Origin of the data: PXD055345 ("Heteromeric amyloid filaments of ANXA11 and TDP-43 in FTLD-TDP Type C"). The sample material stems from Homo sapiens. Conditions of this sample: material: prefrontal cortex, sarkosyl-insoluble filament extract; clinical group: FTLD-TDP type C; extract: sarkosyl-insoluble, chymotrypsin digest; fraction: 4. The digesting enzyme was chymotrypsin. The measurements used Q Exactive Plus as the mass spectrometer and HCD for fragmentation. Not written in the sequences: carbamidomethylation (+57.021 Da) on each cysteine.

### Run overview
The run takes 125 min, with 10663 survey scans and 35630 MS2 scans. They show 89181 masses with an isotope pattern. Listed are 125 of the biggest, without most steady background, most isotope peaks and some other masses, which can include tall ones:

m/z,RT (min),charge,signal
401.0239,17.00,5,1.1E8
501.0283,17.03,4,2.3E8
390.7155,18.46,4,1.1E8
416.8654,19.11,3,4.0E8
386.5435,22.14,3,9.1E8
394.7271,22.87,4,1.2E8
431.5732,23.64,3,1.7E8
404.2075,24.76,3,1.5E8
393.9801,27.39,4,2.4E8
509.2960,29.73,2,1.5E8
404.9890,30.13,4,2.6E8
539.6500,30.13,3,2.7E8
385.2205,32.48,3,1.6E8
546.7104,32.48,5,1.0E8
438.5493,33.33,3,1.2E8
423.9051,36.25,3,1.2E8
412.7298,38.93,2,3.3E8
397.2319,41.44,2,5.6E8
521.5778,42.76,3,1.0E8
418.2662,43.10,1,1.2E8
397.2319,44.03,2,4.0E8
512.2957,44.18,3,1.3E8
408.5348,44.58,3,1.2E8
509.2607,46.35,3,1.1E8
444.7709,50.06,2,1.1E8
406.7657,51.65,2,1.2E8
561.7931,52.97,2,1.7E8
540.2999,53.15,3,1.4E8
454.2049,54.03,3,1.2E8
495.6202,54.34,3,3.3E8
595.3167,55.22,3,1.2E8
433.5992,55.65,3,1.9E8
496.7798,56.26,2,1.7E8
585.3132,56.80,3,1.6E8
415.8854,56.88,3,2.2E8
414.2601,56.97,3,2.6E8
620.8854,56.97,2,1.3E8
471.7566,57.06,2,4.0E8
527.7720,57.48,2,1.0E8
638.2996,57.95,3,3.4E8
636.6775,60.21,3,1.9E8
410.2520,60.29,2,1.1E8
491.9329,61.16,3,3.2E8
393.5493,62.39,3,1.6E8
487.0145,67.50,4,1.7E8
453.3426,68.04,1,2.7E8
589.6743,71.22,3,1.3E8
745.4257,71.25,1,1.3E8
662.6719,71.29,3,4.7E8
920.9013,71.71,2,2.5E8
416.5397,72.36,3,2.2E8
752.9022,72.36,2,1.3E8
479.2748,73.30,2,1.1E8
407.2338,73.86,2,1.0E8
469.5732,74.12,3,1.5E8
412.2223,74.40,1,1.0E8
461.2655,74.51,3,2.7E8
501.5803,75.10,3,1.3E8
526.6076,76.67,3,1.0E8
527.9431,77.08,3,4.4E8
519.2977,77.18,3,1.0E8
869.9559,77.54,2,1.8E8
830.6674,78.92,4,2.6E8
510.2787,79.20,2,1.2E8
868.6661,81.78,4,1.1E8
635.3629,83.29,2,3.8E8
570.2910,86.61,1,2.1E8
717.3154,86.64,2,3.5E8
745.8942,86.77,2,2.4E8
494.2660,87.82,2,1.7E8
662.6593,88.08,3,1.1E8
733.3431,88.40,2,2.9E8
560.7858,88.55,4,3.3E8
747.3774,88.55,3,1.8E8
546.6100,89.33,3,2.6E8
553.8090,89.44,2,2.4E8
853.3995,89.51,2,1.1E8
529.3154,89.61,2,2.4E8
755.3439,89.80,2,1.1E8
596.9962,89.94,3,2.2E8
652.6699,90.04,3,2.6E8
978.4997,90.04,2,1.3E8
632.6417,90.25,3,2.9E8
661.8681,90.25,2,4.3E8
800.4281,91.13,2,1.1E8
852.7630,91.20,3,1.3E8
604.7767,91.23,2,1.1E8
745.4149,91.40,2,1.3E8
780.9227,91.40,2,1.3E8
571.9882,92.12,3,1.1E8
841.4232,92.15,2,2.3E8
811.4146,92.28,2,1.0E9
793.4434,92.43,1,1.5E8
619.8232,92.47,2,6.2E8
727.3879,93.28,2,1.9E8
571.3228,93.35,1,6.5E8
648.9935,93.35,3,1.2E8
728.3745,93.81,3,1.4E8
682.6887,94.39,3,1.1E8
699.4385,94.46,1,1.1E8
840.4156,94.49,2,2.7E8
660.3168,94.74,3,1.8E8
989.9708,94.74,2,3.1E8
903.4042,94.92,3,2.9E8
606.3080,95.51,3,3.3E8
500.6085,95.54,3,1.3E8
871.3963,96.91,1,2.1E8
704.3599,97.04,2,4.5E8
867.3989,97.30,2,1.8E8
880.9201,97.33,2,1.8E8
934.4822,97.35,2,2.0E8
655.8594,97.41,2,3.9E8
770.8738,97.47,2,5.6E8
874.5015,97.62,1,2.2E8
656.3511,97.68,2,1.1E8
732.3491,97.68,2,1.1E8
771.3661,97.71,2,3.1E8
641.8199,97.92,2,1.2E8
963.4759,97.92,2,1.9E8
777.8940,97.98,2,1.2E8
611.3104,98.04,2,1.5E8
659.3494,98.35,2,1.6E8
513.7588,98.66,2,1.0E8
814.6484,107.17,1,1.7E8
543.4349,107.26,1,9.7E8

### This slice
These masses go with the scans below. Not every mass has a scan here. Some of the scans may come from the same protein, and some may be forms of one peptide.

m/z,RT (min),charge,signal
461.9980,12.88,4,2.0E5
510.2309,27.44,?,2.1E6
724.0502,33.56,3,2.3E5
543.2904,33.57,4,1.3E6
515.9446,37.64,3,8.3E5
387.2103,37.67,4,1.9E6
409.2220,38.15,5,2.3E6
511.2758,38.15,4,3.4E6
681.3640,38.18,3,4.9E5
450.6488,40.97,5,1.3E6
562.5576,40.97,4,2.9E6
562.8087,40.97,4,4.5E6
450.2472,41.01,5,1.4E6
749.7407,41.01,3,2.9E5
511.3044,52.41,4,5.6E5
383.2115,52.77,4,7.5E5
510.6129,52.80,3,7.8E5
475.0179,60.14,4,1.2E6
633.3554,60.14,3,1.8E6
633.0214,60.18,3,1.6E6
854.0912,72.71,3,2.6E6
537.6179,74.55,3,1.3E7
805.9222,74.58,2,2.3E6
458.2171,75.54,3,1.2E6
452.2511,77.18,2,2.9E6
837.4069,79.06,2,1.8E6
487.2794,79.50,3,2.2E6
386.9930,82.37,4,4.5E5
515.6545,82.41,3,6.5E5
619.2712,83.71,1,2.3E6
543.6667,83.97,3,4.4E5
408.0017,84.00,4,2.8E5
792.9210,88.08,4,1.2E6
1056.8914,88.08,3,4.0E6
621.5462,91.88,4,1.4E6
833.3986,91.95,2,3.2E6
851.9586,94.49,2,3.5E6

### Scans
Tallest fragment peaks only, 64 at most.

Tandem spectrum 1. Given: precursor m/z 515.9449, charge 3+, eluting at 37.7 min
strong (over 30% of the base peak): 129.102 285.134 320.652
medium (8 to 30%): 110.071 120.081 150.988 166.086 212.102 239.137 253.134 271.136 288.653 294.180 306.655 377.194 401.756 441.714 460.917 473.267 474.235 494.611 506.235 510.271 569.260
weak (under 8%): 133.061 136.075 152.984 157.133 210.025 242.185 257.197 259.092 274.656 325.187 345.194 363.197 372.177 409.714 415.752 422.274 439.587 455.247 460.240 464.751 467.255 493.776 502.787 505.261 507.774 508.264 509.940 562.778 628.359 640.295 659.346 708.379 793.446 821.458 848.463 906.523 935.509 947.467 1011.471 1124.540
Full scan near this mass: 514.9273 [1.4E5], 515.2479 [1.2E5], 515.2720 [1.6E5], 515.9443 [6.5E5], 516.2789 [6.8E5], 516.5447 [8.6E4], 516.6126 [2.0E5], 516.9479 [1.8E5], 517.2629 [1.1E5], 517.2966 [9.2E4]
Annotated peaks: 320.652 b6^2; 285.134 b5^2; 110.071 imm H; 506.235 b9^2; 120.081 imm F; 494.611 parent-CH4SO^3; 294.180 y2; 166.086 y1; 569.260 b5; 441.714 b8^2; 377.194 b7^2; 510.271 parent-NH3^3; 372.177 internal-LEE; 793.446 y6; 505.261 b5-CH4SO; 509.940 parent-H2O^3; 947.467 b9-CH4SO; 1011.471 b9; 640.295 b6; 422.274 y3; 906.523 y7; 1124.540 b10; 562.778 b10^2
Peptide matches:
  ARM[+15.9949]GHALEEIKKF - very high
From: KH domain-containing, RNA-binding, signal transduction-associated protein 3 (KHDRBS3, O75525)

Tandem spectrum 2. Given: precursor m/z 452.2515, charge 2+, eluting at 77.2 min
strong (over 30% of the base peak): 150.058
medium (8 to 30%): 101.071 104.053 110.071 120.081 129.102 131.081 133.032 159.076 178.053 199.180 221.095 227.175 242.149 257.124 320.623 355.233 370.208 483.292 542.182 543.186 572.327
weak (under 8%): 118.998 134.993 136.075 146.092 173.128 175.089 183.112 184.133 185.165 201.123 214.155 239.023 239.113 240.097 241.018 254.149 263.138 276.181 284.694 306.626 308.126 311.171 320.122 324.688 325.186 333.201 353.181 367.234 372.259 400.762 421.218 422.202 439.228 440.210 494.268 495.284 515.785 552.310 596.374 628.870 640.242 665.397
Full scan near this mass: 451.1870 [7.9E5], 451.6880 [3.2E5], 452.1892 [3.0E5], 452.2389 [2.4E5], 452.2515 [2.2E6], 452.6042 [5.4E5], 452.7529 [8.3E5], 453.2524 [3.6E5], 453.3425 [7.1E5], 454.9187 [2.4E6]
Annotated peaks: 150.058 y1; 104.053 imm M; 221.095 y2; 483.292 b4; 199.180 a2; 355.233 b3; 370.208 internal-LQQ; 101.071 imm Q; 227.175 b2; 665.397 b6-H2O; 308.126 y3; 596.374 b5
Peptide matches:
  LLQQISAM - very high
From: Dynactin subunit 1 (DCTN1, Q14203)

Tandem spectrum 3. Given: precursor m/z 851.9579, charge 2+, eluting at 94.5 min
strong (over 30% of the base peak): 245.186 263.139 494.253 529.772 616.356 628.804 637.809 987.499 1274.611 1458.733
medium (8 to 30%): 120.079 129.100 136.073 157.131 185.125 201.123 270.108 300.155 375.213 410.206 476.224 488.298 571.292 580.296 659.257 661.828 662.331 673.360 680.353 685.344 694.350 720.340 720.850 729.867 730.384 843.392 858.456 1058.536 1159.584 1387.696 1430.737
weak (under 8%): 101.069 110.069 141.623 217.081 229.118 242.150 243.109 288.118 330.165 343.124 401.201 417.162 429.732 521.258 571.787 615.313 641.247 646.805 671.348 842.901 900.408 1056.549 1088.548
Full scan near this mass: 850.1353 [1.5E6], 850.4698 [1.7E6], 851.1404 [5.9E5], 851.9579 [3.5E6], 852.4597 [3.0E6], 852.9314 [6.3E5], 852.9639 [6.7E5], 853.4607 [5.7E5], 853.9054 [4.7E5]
Annotated peaks: 1274.611 b12; 637.809 b12^2; 616.356 b5; 628.804 b12-H2O^2; 494.253 b9^2; 1458.733 b14; 529.772 b10^2; 245.186 y2; 987.499 b9; 1058.536 b10; 858.456 b8; 580.296 b11^2; 488.298 b4; 571.292 b11-H2O^2; 694.350 b13^2; 1387.696 b13; 1159.584 b11; 375.213 b3; 201.123 internal-DI-CO; 729.867 b14^2; 1430.737 a14; 685.344 b13-H2O^2; 300.155 internal-DIA; 270.108 internal-ATD-H2O; 120.079 imm F; 229.118 internal-DI; 571.787 b11-NH3^2; 288.118 internal-ATD; 242.150 internal-LQ; 401.201 internal-ATDI; 417.162 internal-EATD; 217.081 internal-TD; 330.165 internal-TDI; 243.109 internal-QGG; 521.258 b10-NH3^2; 429.732 b8^2
Peptide matches:
  RAFLQGGQEATDIALL - very high
From: Dynactin subunit 1 (DCTN1, Q14203)

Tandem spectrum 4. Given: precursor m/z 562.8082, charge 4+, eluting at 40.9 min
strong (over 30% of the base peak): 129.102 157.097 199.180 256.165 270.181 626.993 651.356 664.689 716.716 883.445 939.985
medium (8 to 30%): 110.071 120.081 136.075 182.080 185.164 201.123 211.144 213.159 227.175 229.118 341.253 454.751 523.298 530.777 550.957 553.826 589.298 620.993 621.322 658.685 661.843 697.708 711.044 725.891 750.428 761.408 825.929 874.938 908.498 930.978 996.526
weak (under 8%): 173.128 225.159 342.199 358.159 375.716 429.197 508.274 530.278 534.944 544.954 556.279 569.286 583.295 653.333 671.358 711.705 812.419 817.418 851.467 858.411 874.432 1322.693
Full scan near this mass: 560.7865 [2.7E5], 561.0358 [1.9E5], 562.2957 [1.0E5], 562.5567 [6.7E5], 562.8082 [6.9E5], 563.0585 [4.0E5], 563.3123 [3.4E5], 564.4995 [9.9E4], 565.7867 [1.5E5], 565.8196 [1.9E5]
Annotated peaks: 626.993 y17^3; 664.689 y18^3; 129.102 a2; 716.716 y20^3; 883.445 y16^2; 939.985 y17^2; 157.097 b2; 270.181 internal-GVI; 651.356 y5; 256.165 b3; 199.180 internal-IL-CO; 185.164 internal-VI-CO; 589.298 y16^3; 697.708 y19^3; 725.891 y13^2; 761.408 y14^2; 661.843 y12^2; 825.929 y15^2; 523.298 y4; 996.526 y18^2; 454.751 y8^2; 908.498 y8; 213.159 internal-VI; 750.428 y6; 136.075 imm Y; 227.175 internal-IL; 874.938 y16-NH3^2; 229.118 internal-LD; 182.080 y1; 550.957 y15^3; 201.123 internal-TV; 930.978 y17-H2O^2; 874.432 y16-H2O^2; 342.199 internal-ILD; 358.159 internal-LDE; 173.128 internal-TV-CO; 817.418 y15-NH3^2; 653.333 y12-NH3^2; 429.197 internal-LDEA; 375.716 y6^2; 851.467 y7; 569.286 y10^2
Peptide matches:
  VGVILDEAKGKNDGTVQGRKY via the M+1 peak - very high
From: Dynactin subunit 1 (DCTN1, Q14203)

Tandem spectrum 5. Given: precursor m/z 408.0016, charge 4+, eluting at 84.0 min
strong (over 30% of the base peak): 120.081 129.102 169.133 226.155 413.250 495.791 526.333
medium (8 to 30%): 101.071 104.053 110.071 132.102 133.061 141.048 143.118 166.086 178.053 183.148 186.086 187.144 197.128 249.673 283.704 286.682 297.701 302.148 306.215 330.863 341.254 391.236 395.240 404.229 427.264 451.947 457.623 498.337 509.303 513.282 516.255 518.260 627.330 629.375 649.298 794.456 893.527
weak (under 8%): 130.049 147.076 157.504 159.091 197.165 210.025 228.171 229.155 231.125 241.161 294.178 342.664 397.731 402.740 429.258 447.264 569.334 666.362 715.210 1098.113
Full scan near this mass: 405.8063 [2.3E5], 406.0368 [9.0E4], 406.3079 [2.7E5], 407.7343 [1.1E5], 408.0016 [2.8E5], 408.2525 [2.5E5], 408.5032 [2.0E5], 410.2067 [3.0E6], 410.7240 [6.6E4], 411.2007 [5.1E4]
Annotated peaks: 495.791 y8^2; 526.333 b5; 120.081 imm F; 413.250 b4; 166.086 y1; 391.236 y3; 794.456 y6; 330.863 y8^3; 893.527 y7; 509.303 b5-NH3; 498.337 a5; 404.229 internal-KQF; 186.086 b2; 395.240 b4-H2O; 341.254 internal-KVL; 101.071 imm Q; 447.264 y7^2; 294.178 y2; 397.731 y6^2; 666.362 y5
Peptide matches:
  GQKVLIPVKQFPKF - very high
From: KH domain-containing, RNA-binding, signal transduction-associated protein 3 (KHDRBS3, O75525)

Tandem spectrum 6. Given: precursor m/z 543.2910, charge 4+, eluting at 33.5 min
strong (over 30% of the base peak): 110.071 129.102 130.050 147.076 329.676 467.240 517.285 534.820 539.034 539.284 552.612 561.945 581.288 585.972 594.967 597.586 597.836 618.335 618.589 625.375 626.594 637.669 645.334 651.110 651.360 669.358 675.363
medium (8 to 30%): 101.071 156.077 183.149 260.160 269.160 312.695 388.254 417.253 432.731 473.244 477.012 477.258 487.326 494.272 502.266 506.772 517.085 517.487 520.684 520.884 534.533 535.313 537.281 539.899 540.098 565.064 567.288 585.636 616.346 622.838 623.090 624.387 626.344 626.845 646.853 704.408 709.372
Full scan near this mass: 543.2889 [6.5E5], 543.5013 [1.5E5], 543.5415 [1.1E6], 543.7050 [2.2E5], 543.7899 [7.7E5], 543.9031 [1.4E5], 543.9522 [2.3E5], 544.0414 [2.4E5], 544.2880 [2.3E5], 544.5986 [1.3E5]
Annotated peaks: 147.076 y1; 539.034 parent-NH3^4; 539.284 parent-NH3^4 M+1; 594.967 b15^3; 130.050 y1-NH3; 329.676 b5^2; 645.334 b11^2; 110.071 imm H; 581.288 b10^2; 675.363 b17^3; 561.945 b14^3; 637.669 b16^3; 467.240 y12^3; 260.160 y2; 388.254 y3; 312.695 y5^2; 624.387 y5; 473.244 b8^2; 101.071 imm Q; 494.272 internal-EHVK; 487.326 y4; 432.731 y7-NH3^2; 709.372 b12^2
Peptide matches:
  VRMRDLSSSEKQEHVKLQ - very high
From: Dynactin subunit 1 (DCTN1, Q14203)

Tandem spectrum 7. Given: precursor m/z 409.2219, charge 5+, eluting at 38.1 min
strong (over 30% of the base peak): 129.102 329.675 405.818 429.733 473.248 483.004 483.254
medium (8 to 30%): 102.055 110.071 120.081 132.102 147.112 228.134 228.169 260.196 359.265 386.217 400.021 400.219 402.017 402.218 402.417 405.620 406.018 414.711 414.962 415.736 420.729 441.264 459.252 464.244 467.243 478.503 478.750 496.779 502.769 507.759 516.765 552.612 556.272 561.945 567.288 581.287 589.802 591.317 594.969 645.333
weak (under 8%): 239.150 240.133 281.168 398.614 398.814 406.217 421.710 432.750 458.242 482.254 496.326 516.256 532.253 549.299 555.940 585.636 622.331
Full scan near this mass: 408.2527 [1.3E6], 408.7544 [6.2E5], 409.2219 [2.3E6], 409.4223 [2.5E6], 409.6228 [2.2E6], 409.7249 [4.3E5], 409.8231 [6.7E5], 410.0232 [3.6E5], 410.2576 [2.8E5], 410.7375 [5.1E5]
Relative to scan 6, the neutral mass is about 128.06 Da lighter. The peaks in common include scan 6's b5^2, b8^2, b10^2, b11^2, b14^3 and b15^3. Shifted by that mass: scan 6's y2 to 132.102 (y1 here), y3 to 260.196 (y2 here), y4 to 359.265 (y3 here), y5 to 496.326 (y4 here).
Annotated peaks: 329.675 b5^2; 429.733 b7^2; 405.818 parent-NH3^5; 473.248 b8^2; 561.945 b14^3; 260.196 y2; 420.729 b7-H2O^2; 110.071 imm H; 516.765 b9^2; 581.287 b10^2; 464.244 b8-H2O^2; 386.217 b6^2; 406.018 parent-NH3^5 M+1; 507.759 b9-H2O^2; 405.620 parent-H2O^5; 102.055 imm E; 594.969 b15^3; 441.264 y7^2; 120.081 b2-NH3^2; 132.102 y1; 359.265 y3; 645.333 b11^2; 228.169 internal-VK; 496.779 y8-H2O^2; 406.217 parent-NH3^5 M+2; 549.299 y9^2; 516.256 b13^3; 239.150 b2-NH3; 432.750 y7-NH3^2; 496.326 y4
Peptide matches:
  VRMRDLSSSEKQEHVKL - very high
From: Dynactin subunit 1 (DCTN1, Q14203)

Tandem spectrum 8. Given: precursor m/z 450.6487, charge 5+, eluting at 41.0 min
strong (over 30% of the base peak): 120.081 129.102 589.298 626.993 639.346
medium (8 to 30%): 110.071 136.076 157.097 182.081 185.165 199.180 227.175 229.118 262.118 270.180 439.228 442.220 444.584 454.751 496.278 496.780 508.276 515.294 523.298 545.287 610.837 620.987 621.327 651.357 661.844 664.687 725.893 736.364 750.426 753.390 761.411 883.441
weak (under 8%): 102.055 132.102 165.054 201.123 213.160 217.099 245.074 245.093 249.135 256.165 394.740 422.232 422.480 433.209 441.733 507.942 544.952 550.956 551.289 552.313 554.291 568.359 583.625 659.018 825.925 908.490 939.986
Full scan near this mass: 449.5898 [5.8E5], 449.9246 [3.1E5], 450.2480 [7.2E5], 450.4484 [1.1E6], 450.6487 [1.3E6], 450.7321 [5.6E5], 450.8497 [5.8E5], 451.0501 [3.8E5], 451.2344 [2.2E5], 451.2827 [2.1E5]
Annotated peaks: 129.102 a2; 626.993 y17^3; 589.298 y16^3; 199.180 internal-IL-CO; 157.097 b2; 664.687 y18^3; 651.357 y5; 136.076 imm Y; 883.441 y16^2; 185.165 internal-VI-CO; 661.844 y12^2; 523.298 y4; 182.081 y1; 750.426 y6; 761.411 y14^2; 508.276 y14^3 M+1; 725.893 y13^2; 229.118 internal-LD; 270.180 internal-GVI; 227.175 internal-IL; 454.751 y8^2; 551.289 y15^3 M+1; 213.160 internal-VI; 102.055 imm E; 550.956 y15^3; 201.123 internal-TV; 908.490 y8; 825.925 y15^2; 939.986 y17^2; 256.165 b3; 245.074 internal-DE; 507.942 y14^3
Peptide matches:
  VGVILDEAKGKNDGTVQGRKY via the M+2 peak - very high
From: Dynactin subunit 1 (DCTN1, Q14203)

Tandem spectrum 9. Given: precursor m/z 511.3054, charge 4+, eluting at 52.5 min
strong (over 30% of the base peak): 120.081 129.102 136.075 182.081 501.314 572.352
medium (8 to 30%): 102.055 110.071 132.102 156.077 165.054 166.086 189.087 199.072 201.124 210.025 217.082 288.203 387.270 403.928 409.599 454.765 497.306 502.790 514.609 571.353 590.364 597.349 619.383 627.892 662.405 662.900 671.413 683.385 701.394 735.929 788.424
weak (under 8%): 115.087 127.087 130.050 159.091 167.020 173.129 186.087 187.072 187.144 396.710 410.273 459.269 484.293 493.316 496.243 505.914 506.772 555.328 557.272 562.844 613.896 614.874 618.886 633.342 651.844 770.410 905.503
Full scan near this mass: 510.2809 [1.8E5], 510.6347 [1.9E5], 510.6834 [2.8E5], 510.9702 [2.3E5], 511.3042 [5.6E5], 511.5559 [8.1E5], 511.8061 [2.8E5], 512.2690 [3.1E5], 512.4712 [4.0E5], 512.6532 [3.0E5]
Annotated peaks: 129.102 b2^2; 572.352 y5; 501.314 y4; 571.353 b10^2; 701.394 y6; 102.055 imm E; 627.892 b11^2; 788.424 y7; 387.270 y3; 671.413 b12^2; 735.929 b13^2; 217.082 internal-SE; 288.203 y2; 132.102 y1; 662.900 b12-NH3^2; 662.405 b12-H2O^2; 683.385 y6-H2O; 201.124 internal-SL; 619.383 b11-NH3^2; 199.072 internal-SE-H2O; 189.087 internal-SE-CO; 770.410 y7-H2O; 555.328 y5-NH3; 173.129 internal-SL-CO; 506.772 y9-H2O^2; 484.293 y4-NH3; 618.886 b11-H2O^2; 187.072 internal-GE; 186.087 internal-AN
Peptide matches:
  KKSLKIKGEELSEANVRL - very high
From: Dynactin subunit 1 (DCTN1, Q14203)

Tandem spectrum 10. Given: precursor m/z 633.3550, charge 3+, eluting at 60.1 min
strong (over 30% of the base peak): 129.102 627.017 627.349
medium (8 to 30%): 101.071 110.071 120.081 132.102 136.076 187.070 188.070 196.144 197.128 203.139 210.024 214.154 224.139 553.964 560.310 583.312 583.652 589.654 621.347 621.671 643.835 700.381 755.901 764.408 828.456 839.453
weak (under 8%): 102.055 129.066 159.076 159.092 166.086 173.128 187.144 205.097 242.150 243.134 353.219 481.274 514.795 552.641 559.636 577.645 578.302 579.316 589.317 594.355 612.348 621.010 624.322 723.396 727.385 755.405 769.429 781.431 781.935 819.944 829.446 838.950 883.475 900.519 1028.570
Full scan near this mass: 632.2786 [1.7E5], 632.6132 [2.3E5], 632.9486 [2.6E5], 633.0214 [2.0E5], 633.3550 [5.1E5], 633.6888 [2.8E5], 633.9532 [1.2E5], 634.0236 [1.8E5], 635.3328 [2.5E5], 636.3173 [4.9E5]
Annotated peaks: 627.349 parent-NH3^3; 627.017 parent-H2O^3; 214.154 a2; 828.456 y14^2; 132.102 y1; 224.139 b2-H2O; 755.901 y13-NH3^2; 700.381 y12^2; 764.408 y13^2; 839.453 b14-NH3^2; 101.071 a1; 187.070 internal-DA; 203.139 y2; 643.835 y11^2; 579.316 y10^2; 102.055 imm E; 242.150 b2; 755.405 y13-H2O^2; 781.935 b13-NH3^2; 838.950 b14-H2O^2; 481.274 b4-NH3; 159.076 internal-DA-CO; 552.641 y14^3; 594.355 b5-NH3; 900.519 y8; 883.475 b15^2; 243.134 internal-LE; 819.944 y14-NH3^2; 514.795 y9^2; 723.396 b6-NH3; 353.219 b3-NH3
Peptide matches:
  QLKQLEEQNARLKDAL via the M+1 peak - very high
From: Dynactin subunit 1 (DCTN1, Q14203)

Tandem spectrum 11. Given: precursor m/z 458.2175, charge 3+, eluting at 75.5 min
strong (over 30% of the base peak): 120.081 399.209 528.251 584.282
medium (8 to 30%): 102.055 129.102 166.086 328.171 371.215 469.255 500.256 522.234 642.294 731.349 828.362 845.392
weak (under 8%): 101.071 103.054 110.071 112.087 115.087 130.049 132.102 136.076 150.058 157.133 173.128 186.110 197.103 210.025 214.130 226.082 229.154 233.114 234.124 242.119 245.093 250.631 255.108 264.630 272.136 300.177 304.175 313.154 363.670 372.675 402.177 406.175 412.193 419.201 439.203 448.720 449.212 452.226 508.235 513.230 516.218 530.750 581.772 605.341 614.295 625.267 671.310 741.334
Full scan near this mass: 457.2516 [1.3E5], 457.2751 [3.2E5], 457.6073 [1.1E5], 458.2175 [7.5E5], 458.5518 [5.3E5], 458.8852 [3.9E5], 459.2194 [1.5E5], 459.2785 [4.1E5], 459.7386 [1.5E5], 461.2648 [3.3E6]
Annotated peaks: 120.081 imm F; 584.282 y4; 528.251 b5; 399.209 b4; 731.349 y5; 469.255 y3; 642.294 b6; 328.171 b3; 166.086 y1; 102.055 imm E; 522.234 b9-NH3^2; 371.215 a4; 845.392 y6; 828.362 y6-NH3; 500.256 a5; 197.103 b2-NH3; 530.750 b9^2; 214.130 b2; 625.267 b6-NH3; 313.154 y2; 272.136 internal-DR; 419.201 internal-FDR; 112.087 imm R-NH3; 452.226 y3-NH3; 614.295 a6; 300.177 a3; 264.630 b5^2; 304.175 internal-RF
Peptide matches:
  GRNAENFDRFF - very high
From: Isoform Beta-II of Protein kinase C beta type (PRKCB, P05771-2)

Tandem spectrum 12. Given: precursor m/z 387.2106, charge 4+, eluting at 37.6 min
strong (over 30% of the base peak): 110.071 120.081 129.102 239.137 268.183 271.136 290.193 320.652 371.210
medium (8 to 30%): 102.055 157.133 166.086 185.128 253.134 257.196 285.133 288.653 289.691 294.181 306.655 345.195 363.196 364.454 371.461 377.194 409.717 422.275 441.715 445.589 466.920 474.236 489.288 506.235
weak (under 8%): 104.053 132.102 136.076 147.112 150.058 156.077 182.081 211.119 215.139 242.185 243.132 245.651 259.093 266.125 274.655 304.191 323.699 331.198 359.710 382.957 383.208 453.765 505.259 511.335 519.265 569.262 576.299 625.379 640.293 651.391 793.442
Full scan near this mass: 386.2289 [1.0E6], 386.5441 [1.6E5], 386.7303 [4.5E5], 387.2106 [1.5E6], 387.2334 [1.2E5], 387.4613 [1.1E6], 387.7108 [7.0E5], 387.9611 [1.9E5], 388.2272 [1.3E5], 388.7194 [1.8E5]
The same neutral mass as scan 1, in a different charge state and at about the same time. Shared peaks include that scan's b6^2, b7^2, b8^2, b9^2, y1, y2, y3 and y6.
Annotated peaks: 120.081 imm F; 371.210 parent-CH4SO^4; 320.652 b6^2; 268.183 y4^2; 110.071 imm H; 371.461 parent-CH4SO^4 M+1; 166.086 y1; 285.133 b5^2; 441.715 b8^2; 377.194 b7^2; 422.275 y3; 506.235 b9^2; 294.181 y2; 157.133 internal-AL-CO; 102.055 imm E; 489.288 y8^2; 257.196 internal-KK; 185.128 internal-AL; 382.957 parent-NH3^4; 242.185 internal-IK; 453.765 y7^2; 505.259 b5-CH4SO; 243.132 internal-LE; 576.299 b6-CH4SO; 793.442 y6; 640.293 b6; 259.093 internal-EE; 569.262 b5; 266.125 internal-GHA; 104.053 imm M; 215.139 internal-LE-CO; 383.208 parent-NH3^4 M+1; 211.119 b2-NH3; 323.699 y5-H2O^2
Peptide matches:
  ARM[+15.9949]GHALEEIKKF - very high
From: KH domain-containing, RNA-binding, signal transduction-associated protein 3 (KHDRBS3, O75525)

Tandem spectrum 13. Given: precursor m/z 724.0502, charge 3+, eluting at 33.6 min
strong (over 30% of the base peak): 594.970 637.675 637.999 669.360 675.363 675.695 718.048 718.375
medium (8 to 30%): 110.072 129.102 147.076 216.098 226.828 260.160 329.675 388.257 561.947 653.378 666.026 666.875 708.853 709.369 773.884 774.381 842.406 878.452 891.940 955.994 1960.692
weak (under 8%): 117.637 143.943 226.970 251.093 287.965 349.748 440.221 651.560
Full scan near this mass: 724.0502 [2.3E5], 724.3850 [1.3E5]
Same neutral mass as scan 6, in a different charge state and at about the same time. The peaks in common include that scan's b5^2, b12^2, y1, y2 and y3.
Annotated peaks: 718.375 parent-NH3^3; 718.048 parent-H2O^3; 891.940 b15^2; 388.257 y3; 329.675 b5^2; 147.076 y1; 842.406 b14^2; 774.381 b13^2 M+1; 955.994 b16^2; 110.072 imm H; 260.160 y2; 773.884 b13^2; 709.369 b12^2
Peptide matches:
  VRMRDLSSSEKQEHVKLQ - high
From: Dynactin subunit 1 (DCTN1, Q14203)

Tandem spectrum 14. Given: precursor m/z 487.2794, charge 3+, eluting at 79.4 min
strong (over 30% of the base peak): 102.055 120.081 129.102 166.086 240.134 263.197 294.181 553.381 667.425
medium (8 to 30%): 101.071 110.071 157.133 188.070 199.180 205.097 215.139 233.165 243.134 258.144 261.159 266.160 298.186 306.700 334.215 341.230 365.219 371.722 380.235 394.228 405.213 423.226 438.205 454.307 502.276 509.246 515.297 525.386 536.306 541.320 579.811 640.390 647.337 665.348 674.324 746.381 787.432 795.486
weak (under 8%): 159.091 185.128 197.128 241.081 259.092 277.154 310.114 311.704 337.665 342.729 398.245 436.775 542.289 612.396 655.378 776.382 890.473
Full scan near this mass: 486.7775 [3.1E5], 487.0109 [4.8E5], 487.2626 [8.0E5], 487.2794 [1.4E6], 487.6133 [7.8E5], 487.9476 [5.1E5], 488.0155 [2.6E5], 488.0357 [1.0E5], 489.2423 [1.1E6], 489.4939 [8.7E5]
Annotated peaks: 120.081 imm F; 294.181 y2; 553.381 b5; 102.055 imm E; 166.086 y1; 667.425 b6; 536.306 y4; 157.133 a2; 423.226 y3; 405.213 y3-H2O; 665.348 y5; 341.230 b3; 525.386 a5; 101.071 imm Q; 795.486 b7; 647.337 y5-H2O; 334.215 b6^2; 398.245 b7^2; 277.154 y2-NH3; 185.128 b2; 776.382 y6-NH3
Peptide matches:
  ALRLVNQEIEKF - very high
From: KH domain-containing, RNA-binding, signal transduction-associated protein 3 (KHDRBS3, O75525)

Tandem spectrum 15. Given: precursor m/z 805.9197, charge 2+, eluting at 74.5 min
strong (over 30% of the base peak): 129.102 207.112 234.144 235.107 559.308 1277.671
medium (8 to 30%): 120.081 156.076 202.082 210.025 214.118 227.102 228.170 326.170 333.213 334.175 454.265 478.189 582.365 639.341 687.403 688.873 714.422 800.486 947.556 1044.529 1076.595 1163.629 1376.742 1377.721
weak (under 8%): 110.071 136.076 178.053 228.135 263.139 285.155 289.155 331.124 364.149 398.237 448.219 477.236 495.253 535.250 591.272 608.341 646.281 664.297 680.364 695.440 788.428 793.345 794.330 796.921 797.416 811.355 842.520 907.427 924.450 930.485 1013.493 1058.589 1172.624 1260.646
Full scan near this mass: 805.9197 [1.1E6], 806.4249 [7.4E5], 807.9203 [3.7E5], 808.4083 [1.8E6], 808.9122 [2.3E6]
Annotated peaks: 235.107 b2; 207.112 a2; 559.308 y5; 234.144 y2; 1277.671 y11; 454.265 internal-KPEV; 687.403 y6; 1163.629 y10; 947.556 y8; 334.175 b3; 333.213 y3; 326.170 internal-PEV; 228.170 internal-VK; 120.081 imm F; 1076.595 y9; 688.873 y12^2; 214.118 internal-VN; 800.486 y7; 639.341 y11^2; 227.102 internal-PE; 202.082 internal-NS; 478.189 internal-NSEF; 1376.742 y12; 364.149 internal-SEF; 646.281 b6-H2O; 797.416 parent-NH3^2; 448.219 b4; 1058.589 y9-H2O; 331.124 internal-NSE; 811.355 b7; 793.345 b7-H2O; 477.236 internal-SEFL; 796.921 parent-H2O^2; 794.330 b7-NH3; 535.250 b5; 664.297 b6; 924.450 b8
Peptide matches:
  SFVNSEFLKPEVKS - high
From: Isoform Beta-II of Protein kinase C beta type (PRKCB, P05771-2)

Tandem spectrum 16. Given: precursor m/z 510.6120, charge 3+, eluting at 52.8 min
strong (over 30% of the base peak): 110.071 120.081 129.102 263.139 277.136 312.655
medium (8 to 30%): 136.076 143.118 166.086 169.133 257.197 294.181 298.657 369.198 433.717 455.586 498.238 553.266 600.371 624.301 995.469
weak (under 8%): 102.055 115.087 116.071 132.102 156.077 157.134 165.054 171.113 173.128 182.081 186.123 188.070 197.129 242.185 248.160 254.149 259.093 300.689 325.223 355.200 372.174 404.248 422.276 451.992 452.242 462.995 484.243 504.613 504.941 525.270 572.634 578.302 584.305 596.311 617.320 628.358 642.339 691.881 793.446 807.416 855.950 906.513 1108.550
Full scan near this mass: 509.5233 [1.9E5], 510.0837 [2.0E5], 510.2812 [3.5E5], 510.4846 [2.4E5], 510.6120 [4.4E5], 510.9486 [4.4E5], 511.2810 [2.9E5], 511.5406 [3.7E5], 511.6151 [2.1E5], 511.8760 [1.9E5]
Relative to scan 1, this peptide measures about 16.00 Da lighter. Recurring here: scan 1's y1, y2, y3 and y6. Shifted by that mass, divided by the ion's charge: scan 1's b5 to 553.266, b5^2 to 277.136, b6 to 624.301, b6^2 to 312.655, b7^2 to 369.198.
Annotated peaks: 110.071 imm H; 120.081 imm F; 277.136 b5^2; 312.655 b6^2; 498.238 b9^2; 166.086 y1; 553.266 b5; 433.717 b8^2; 294.181 y2; 624.301 b6; 369.198 b7^2; 995.469 b9; 257.197 internal-KK; 793.446 y6; 102.055 imm E; 1108.550 b10; 242.185 internal-IK; 372.174 internal-LEE; 596.311 a6; 422.276 y3; 504.941 parent-NH3^3; 259.093 internal-EE; 504.613 parent-H2O^3; 525.270 a5
Peptide matches:
  ARMGHALEEIKKF - very high
From: KH domain-containing, RNA-binding, signal transduction-associated protein 3 (KHDRBS3, O75525)

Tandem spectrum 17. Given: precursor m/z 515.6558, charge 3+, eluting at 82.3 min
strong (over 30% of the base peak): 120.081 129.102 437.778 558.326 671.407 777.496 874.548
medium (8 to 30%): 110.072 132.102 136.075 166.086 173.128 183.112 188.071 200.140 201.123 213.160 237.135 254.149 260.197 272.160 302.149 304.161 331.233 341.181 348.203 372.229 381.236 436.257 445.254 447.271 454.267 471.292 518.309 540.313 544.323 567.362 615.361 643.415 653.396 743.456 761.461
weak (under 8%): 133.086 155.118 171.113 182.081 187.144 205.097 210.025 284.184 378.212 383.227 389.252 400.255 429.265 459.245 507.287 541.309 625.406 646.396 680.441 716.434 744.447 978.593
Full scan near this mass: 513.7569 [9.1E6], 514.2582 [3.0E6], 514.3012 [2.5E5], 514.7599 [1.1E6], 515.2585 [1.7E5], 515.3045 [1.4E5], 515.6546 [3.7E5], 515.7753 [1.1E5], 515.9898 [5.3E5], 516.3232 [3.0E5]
Annotated peaks: 874.548 y8; 437.778 y8^2; 671.407 b7; 558.326 b6; 777.496 y7; 110.072 imm H; 540.313 b6-H2O; 132.102 y1; 615.361 internal-PPLHVA; 567.362 y5; 471.292 b5; 200.140 b2; 518.309 internal-PLHVA; 544.323 internal-PPLHV; 454.267 b5-NH3; 201.123 internal-SL; 348.203 internal-PLH; 173.128 internal-SL-CO; 237.135 internal-HV; 445.254 internal-PPLH; 653.396 b7-H2O; 643.415 a7; 260.197 y2; 254.149 internal-ASL-H2O; 447.271 internal-PLHV; 183.112 b2-NH3; 272.160 internal-ASL; 331.233 y3; 284.184 y5^2; 680.441 y6; 389.252 y7^2; 171.113 internal-VA; 400.255 b4; 978.593 b10; 429.265 y8-NH3^2; 383.227 b4-NH3
Peptide matches:
  KASLASLPPLHVAKL - very high
From: Dynactin subunit 1 (DCTN1, Q14203)

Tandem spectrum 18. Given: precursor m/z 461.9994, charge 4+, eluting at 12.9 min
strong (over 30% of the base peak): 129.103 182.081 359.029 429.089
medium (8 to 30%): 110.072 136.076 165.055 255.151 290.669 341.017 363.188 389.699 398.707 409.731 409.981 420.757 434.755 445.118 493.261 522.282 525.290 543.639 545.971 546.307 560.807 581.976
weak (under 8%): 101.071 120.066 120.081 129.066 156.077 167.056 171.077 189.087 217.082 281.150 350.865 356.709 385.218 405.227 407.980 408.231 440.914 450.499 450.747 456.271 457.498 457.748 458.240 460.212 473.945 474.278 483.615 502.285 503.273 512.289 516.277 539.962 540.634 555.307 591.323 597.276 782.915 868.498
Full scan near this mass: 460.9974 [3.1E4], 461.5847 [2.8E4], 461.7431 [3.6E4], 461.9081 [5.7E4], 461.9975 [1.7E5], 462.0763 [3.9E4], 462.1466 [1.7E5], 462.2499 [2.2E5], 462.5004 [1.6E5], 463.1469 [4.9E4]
Annotated peaks: 182.081 y1; 525.290 y10^2; 398.707 b7^2; 136.076 imm Y; 363.188 b6^2; 560.807 y11^2; 389.699 b7-H2O^2; 543.639 y15^3; 581.976 y16^3; 110.072 imm H; 522.282 b15^3; 555.307 b16^3; 597.276 b5; 189.087 a2; 217.082 b2; 408.231 y15^4 M+1; 457.748 parent-NH3^4; 457.498 parent-H2O^4; 407.980 y15^4; 460.212 b4; 503.273 b14^3; 281.150 y2; 782.915 b15^2
Peptide matches:
  TN[+0.9840]SRHKAPSARTAKGVY - high
From: KH domain-containing, RNA-binding, signal transduction-associated protein 3 (KHDRBS3, O75525)

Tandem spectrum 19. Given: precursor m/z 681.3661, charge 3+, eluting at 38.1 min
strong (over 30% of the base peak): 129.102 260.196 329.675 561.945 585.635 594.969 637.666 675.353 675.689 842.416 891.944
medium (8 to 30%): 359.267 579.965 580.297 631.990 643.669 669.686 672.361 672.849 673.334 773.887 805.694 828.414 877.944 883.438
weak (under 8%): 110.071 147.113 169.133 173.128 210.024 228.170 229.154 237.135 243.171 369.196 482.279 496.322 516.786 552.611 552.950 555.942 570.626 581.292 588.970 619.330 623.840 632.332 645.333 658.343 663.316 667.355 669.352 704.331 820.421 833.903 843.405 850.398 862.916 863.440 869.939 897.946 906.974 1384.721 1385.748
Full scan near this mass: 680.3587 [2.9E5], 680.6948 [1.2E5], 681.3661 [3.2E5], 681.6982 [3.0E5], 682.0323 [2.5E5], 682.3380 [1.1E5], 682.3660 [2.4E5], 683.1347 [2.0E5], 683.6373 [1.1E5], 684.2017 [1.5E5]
Same neutral mass as scan 7, in a different charge state and at about the same time. Shared peaks include scan 7's b5^2, b10^2, b11^2, y2, y3 and y4.
Annotated peaks: 260.196 y2; 842.416 b14^2; 675.689 parent-NH3^3; 891.944 b15^2; 329.675 b5^2; 675.353 parent-H2O^3; 773.887 b13^2; 883.438 b15-NH3^2; 359.267 y3; 110.071 imm H; 833.903 b14-NH3^2; 496.322 y4; 645.333 b11^2; 658.343 b5; 1384.721 y12; 243.171 y2-NH3; 581.292 b10^2
Peptide matches:
  VRMRDLSSSEKQEHVKL - high
From: Dynactin subunit 1 (DCTN1, Q14203)

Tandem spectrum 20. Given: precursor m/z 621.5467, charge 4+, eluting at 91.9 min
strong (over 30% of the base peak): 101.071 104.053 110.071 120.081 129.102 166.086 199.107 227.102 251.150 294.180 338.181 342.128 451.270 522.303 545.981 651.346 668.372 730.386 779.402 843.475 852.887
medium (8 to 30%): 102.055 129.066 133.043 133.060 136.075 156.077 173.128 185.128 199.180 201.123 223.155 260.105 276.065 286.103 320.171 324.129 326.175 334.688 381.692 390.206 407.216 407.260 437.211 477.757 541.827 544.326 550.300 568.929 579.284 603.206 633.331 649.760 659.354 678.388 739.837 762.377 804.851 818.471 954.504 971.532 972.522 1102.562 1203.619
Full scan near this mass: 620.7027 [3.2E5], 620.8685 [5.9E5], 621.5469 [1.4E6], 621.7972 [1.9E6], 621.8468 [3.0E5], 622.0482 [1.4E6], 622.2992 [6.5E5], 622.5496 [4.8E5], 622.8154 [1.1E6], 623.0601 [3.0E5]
Annotated peaks: 338.181 b3; 651.346 b6; 522.303 b5; 779.402 b7; 120.081 imm F; 451.270 b4; 294.180 y2; 110.071 imm H; 166.086 y1; 101.071 imm Q; 730.386 y6; 227.102 internal-PE; 852.887 y14^2; 199.107 internal-PE-CO; 342.128 internal-PED; 843.475 y7; 251.150 internal-IH; 104.053 imm M; 102.055 imm E; 544.326 y4; 739.837 y12^2; 437.211 internal-LADH; 954.504 y8-NH3; 173.128 a2; 326.175 b6^2; 971.532 y8; 568.929 y14^3; 320.171 b3-H2O; 1102.562 y9; 381.692 b7-NH3^2; 659.354 y5; 324.129 internal-ADH; 185.128 internal-LA; 603.206 internal-PEDCT; 633.331 b6-H2O; 133.043 imm C(cam); 260.105 internal-MQ; 1203.619 y10; 390.206 b7^2; 223.155 internal-IH-CO; 276.065 internal-DC; 477.757 y8-NH3^2; 762.377 b7-NH3; 201.123 b2; 407.260 y3
Peptide matches:
  SIHLAEQPEDCTMQLADHIKF - very high
From: Dynactin subunit 1 (DCTN1, Q14203)

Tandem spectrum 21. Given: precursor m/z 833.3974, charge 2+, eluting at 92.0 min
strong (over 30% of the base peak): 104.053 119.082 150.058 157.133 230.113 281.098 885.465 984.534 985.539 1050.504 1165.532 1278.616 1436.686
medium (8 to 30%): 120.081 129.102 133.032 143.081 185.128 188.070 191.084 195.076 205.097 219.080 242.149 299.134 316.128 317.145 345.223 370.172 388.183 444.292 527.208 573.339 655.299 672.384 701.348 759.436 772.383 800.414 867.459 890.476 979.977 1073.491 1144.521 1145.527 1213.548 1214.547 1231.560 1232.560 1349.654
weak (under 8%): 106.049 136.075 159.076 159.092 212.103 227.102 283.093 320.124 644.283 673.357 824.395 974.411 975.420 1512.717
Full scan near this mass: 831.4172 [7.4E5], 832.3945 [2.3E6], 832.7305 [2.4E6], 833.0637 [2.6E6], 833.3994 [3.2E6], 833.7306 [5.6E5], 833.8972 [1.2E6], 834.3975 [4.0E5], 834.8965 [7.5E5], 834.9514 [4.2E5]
Annotated peaks: 104.053 imm M; 230.113 b2; 157.133 internal-AL-CO; 1165.532 y10; 1436.686 y13; 1050.504 y9; 1278.616 y11; 191.084 internal-MS-CO; 345.223 y3; 759.436 y7; 185.128 internal-AL; 573.339 y5; 219.080 internal-MS; 370.172 b4-H2O; 1349.654 y12; 444.292 y4; 317.145 b3; 890.476 y8; 299.134 b3-H2O; 388.183 b4; 212.103 b2-H2O; 824.395 parent-H2O^2; 159.076 internal-SA
Peptide matches:
  TQSALDCMSVEVGRL - very high
From: Dynactin subunit 1 (DCTN1, Q14203)

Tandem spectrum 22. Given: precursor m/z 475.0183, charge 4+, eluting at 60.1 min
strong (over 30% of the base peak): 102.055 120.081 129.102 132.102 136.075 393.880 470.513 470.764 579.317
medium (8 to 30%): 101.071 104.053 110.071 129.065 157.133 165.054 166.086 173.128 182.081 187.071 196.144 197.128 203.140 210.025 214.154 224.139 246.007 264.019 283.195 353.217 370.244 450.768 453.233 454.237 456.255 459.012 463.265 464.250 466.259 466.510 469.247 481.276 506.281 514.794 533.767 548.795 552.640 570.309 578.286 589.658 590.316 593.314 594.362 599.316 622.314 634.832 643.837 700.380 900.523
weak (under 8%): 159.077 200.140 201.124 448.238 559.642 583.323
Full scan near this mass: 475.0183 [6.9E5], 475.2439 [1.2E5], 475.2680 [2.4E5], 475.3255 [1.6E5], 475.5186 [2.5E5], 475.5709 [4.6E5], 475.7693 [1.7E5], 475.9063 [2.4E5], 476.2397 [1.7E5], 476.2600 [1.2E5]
Annotated peaks: 470.513 parent-H2O^4; 102.055 imm E; 579.317 y10^2; 470.764 parent-NH3^4; 132.102 y1; 481.276 b4-NH3; 643.837 y11^2; 634.832 y11-H2O^2; 101.071 a1; 514.794 y9^2; 570.309 y10-H2O^2; 594.362 b5-NH3; 506.281 y9-NH3^2; 353.217 b3-NH3; 900.523 y8; 214.154 a2; 700.380 y12^2; 370.244 b3; 552.640 y14^3; 450.768 y8^2; 224.139 b2-H2O; 203.140 y2
Peptide matches:
  QLKQLEEQNARLKDAL - very high
From: Dynactin subunit 1 (DCTN1, Q14203)

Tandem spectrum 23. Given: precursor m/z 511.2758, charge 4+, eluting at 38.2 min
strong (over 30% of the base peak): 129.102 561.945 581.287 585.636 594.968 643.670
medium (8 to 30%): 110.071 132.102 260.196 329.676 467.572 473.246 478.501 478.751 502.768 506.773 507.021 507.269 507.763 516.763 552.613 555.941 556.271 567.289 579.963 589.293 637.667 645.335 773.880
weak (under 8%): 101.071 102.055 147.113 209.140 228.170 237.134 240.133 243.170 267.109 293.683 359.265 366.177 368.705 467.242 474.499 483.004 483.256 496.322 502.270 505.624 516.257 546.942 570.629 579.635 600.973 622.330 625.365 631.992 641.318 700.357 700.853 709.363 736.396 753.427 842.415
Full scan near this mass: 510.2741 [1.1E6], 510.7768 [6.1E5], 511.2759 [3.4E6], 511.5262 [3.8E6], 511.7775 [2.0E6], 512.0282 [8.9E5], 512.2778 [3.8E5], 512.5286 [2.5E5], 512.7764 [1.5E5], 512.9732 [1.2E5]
The same neutral mass as scan 7, at another charge and at about the same time. Shared peaks include that scan's b11^2, b13^3, b14^3, b15^3, y1, y2, y3 and y4.
Annotated peaks: 594.968 b15^3; 561.945 b14^3; 581.287 b10^2; 645.335 b11^2; 329.676 b5^2; 260.196 y2; 637.667 b16^3; 132.102 y1; 507.269 parent-NH3^4 M+1; 507.021 parent-NH3^4; 473.246 b8^2; 110.071 imm H; 507.763 b9-H2O^2; 516.763 b9^2; 506.773 parent-H2O^4; 773.880 b13^2; 842.415 b14^2; 228.170 internal-VK; 366.177 internal-EHV; 359.265 y3; 237.134 internal-HV; 753.427 y6; 516.257 b13^3; 709.363 b12^2; 368.705 y6-NH3^2; 267.109 internal-EH; 102.055 imm E; 625.365 y5; 496.322 y4; 641.318 b5-NH3; 101.071 imm Q; 243.170 y2-NH3; 700.853 b12-NH3^2; 736.396 y6-NH3; 209.140 internal-HV-CO; 700.357 b12-H2O^2
Peptide matches:
  VRMRDLSSSEKQEHVKL - very high
From: Dynactin subunit 1 (DCTN1, Q14203)

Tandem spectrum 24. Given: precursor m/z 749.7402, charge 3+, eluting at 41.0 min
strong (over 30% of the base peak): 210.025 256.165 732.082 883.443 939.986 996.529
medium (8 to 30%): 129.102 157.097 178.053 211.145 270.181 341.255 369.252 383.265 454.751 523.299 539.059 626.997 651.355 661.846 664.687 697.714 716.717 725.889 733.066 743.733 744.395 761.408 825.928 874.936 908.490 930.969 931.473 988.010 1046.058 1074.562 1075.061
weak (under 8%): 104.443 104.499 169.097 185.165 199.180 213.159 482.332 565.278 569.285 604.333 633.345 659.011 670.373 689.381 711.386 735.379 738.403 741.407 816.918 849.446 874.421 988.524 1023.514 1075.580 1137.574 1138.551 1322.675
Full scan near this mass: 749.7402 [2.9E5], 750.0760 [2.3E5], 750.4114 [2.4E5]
Annotated peaks: 939.986 y17^2; 883.443 y16^2; 256.165 b3; 996.529 y18^2; 716.717 y20^3; 825.928 y15^2; 908.490 y8; 664.687 y18^3; 341.255 a4; 761.408 y14^2; 1075.061 y20^2 M+1; 651.355 y5; 157.097 b2; 697.714 y19^3; 129.102 a2; 743.733 parent-H2O^3; 931.473 y17-NH3^2; 454.751 y8^2; 1074.562 y20^2; 661.846 y12^2; 270.181 internal-GVI; 369.252 b4; 383.265 internal-GVIL; 725.889 y13^2; 988.010 y18-NH3^2; 523.299 y4; 930.969 y17-H2O^2; 1046.058 y19^2; 874.936 y16-NH3^2; 185.165 internal-VI-CO; 569.285 y10^2; 1023.514 y9; 670.373 b13^2; 1322.675 y12; 1137.574 y10; 482.332 b5; 816.918 y15-H2O^2; 213.159 internal-VI; 604.333 b12-NH3^2
Peptide matches:
  VGVILDEAKGKNDGTVQGRKY - very high
From: Dynactin subunit 1 (DCTN1, Q14203)

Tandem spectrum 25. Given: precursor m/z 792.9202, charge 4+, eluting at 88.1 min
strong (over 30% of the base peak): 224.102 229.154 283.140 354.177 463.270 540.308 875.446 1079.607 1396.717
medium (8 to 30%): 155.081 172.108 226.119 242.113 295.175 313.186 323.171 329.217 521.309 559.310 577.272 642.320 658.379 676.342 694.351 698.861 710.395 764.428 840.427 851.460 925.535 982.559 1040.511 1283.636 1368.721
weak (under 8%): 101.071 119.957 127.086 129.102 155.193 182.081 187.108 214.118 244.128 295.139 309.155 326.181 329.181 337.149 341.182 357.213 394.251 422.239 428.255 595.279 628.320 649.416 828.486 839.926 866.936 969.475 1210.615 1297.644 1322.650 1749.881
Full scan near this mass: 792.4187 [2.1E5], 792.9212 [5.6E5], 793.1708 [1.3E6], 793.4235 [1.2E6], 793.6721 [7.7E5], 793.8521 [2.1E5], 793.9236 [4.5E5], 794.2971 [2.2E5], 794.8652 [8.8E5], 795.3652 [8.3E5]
Annotated peaks: 1079.607 y11; 540.308 y11^2; 1396.717 b14; 224.102 internal-PGS-H2O; 354.177 internal-PGQA; 283.140 internal-PGQ; 229.154 y2; 463.270 y9^2; 875.446 b18^2; 155.081 internal-PG; 242.113 internal-PGS; 559.310 y5; 698.861 b14^2; 658.379 y6; 642.320 b13^2; 982.559 y10; 925.535 y9; 329.217 a4; 521.309 internal-PGPGLV; 1368.721 a14; 710.395 y15^2; 840.427 b17^2 M+1; 226.119 b3-H2O; 1283.636 b13; 839.926 b17^2; 422.239 internal-PGPGL; 341.182 internal-PGSV; 329.181 internal-SGIA; 244.128 b3; 101.071 imm Q; 309.155 internal-PGPG; 357.213 b4; 1749.881 b18; 428.255 b5; 127.086 internal-PG-CO; 187.108 b2; 866.936 b18-NH3^2; 828.486 y8
Peptide matches:
  VSGIAGEEQQRGAIPGQAPGSVPGPGLVKDSPL - high
From: Dynactin subunit 1 (DCTN1, Q14203)

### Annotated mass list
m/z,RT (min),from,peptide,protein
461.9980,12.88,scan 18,TN[+0.9840]SRHKAPSARTAKGVY,KHDRBS3
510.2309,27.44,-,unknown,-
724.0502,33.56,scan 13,VRMRDLSSSEKQEHVKLQ,DCTN1
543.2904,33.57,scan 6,VRMRDLSSSEKQEHVKLQ,DCTN1
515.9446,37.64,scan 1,ARM[+15.9949]GHALEEIKKF,KHDRBS3
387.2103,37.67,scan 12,ARM[+15.9949]GHALEEIKKF,KHDRBS3
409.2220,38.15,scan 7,VRMRDLSSSEKQEHVKL,DCTN1
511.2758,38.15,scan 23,VRMRDLSSSEKQEHVKL,DCTN1
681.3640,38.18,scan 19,VRMRDLSSSEKQEHVKL,DCTN1
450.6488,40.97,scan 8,VGVILDEAKGKNDGTVQGRKY via the M+2 peak,DCTN1
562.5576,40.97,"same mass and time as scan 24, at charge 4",VGVILDEAKGKNDGTVQGRKY,DCTN1
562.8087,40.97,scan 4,VGVILDEAKGKNDGTVQGRKY via the M+1 peak,DCTN1
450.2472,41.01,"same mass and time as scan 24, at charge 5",VGVILDEAKGKNDGTVQGRKY,DCTN1
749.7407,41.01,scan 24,VGVILDEAKGKNDGTVQGRKY,DCTN1
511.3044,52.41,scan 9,KKSLKIKGEELSEANVRL,DCTN1
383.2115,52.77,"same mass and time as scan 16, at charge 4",ARMGHALEEIKKF,KHDRBS3
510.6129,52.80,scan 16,ARMGHALEEIKKF,KHDRBS3
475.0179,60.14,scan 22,QLKQLEEQNARLKDAL,DCTN1
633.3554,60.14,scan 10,QLKQLEEQNARLKDAL via the M+1 peak,DCTN1
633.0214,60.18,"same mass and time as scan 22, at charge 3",QLKQLEEQNARLKDAL,DCTN1
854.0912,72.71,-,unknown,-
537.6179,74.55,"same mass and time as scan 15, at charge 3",SFVNSEFLKPEVKS,PRKCB
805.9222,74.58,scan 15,SFVNSEFLKPEVKS,PRKCB
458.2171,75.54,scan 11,GRNAENFDRFF,PRKCB
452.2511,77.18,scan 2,LLQQISAM,DCTN1
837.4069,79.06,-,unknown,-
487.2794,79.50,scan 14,ALRLVNQEIEKF,KHDRBS3
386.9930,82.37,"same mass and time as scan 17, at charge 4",KASLASLPPLHVAKL,DCTN1
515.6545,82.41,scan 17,KASLASLPPLHVAKL,DCTN1
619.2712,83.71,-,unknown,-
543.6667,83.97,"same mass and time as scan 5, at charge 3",GQKVLIPVKQFPKF,KHDRBS3
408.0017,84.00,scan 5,GQKVLIPVKQFPKF,KHDRBS3
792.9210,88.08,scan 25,VSGIAGEEQQRGAIPGQAPGSVPGPGLVKDSPL,DCTN1
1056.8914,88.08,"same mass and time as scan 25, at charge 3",VSGIAGEEQQRGAIPGQAPGSVPGPGLVKDSPL,DCTN1
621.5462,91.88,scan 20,SIHLAEQPEDCTMQLADHIKF,DCTN1
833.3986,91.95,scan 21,TQSALDCMSVEVGRL,DCTN1
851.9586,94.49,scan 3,RAFLQGGQEATDIALL,DCTN1

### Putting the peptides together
- Scans 1, 5, 12, 14, 16 and 18: 4 peptides of KH domain-containing, RNA-binding, signal transduction-associated protein 3 (KHDRBS3, O75525). These scans cover residues 23-34, 57-70, 142-154 and 322-338 of its 346 residues.
- Scans 2, 3, 4, 6, 7, 8, 9, 10, 13, 17, 19, 20, 21, 22, 23, 24 and 25: 11 peptides of Dynactin subunit 1 (DCTN1, Q14203). These scans cover residues 58-78, 359-392, 732-783, 956-973, 1060-1100 and 1120-1134 of its 1278 residues.
- Scans 11 and 15: 2 peptides of Isoform Beta-II of Protein kinase C beta type (PRKCB, P05771-2). These scans cover residues 623-633 and 660-673 of its 673 residues.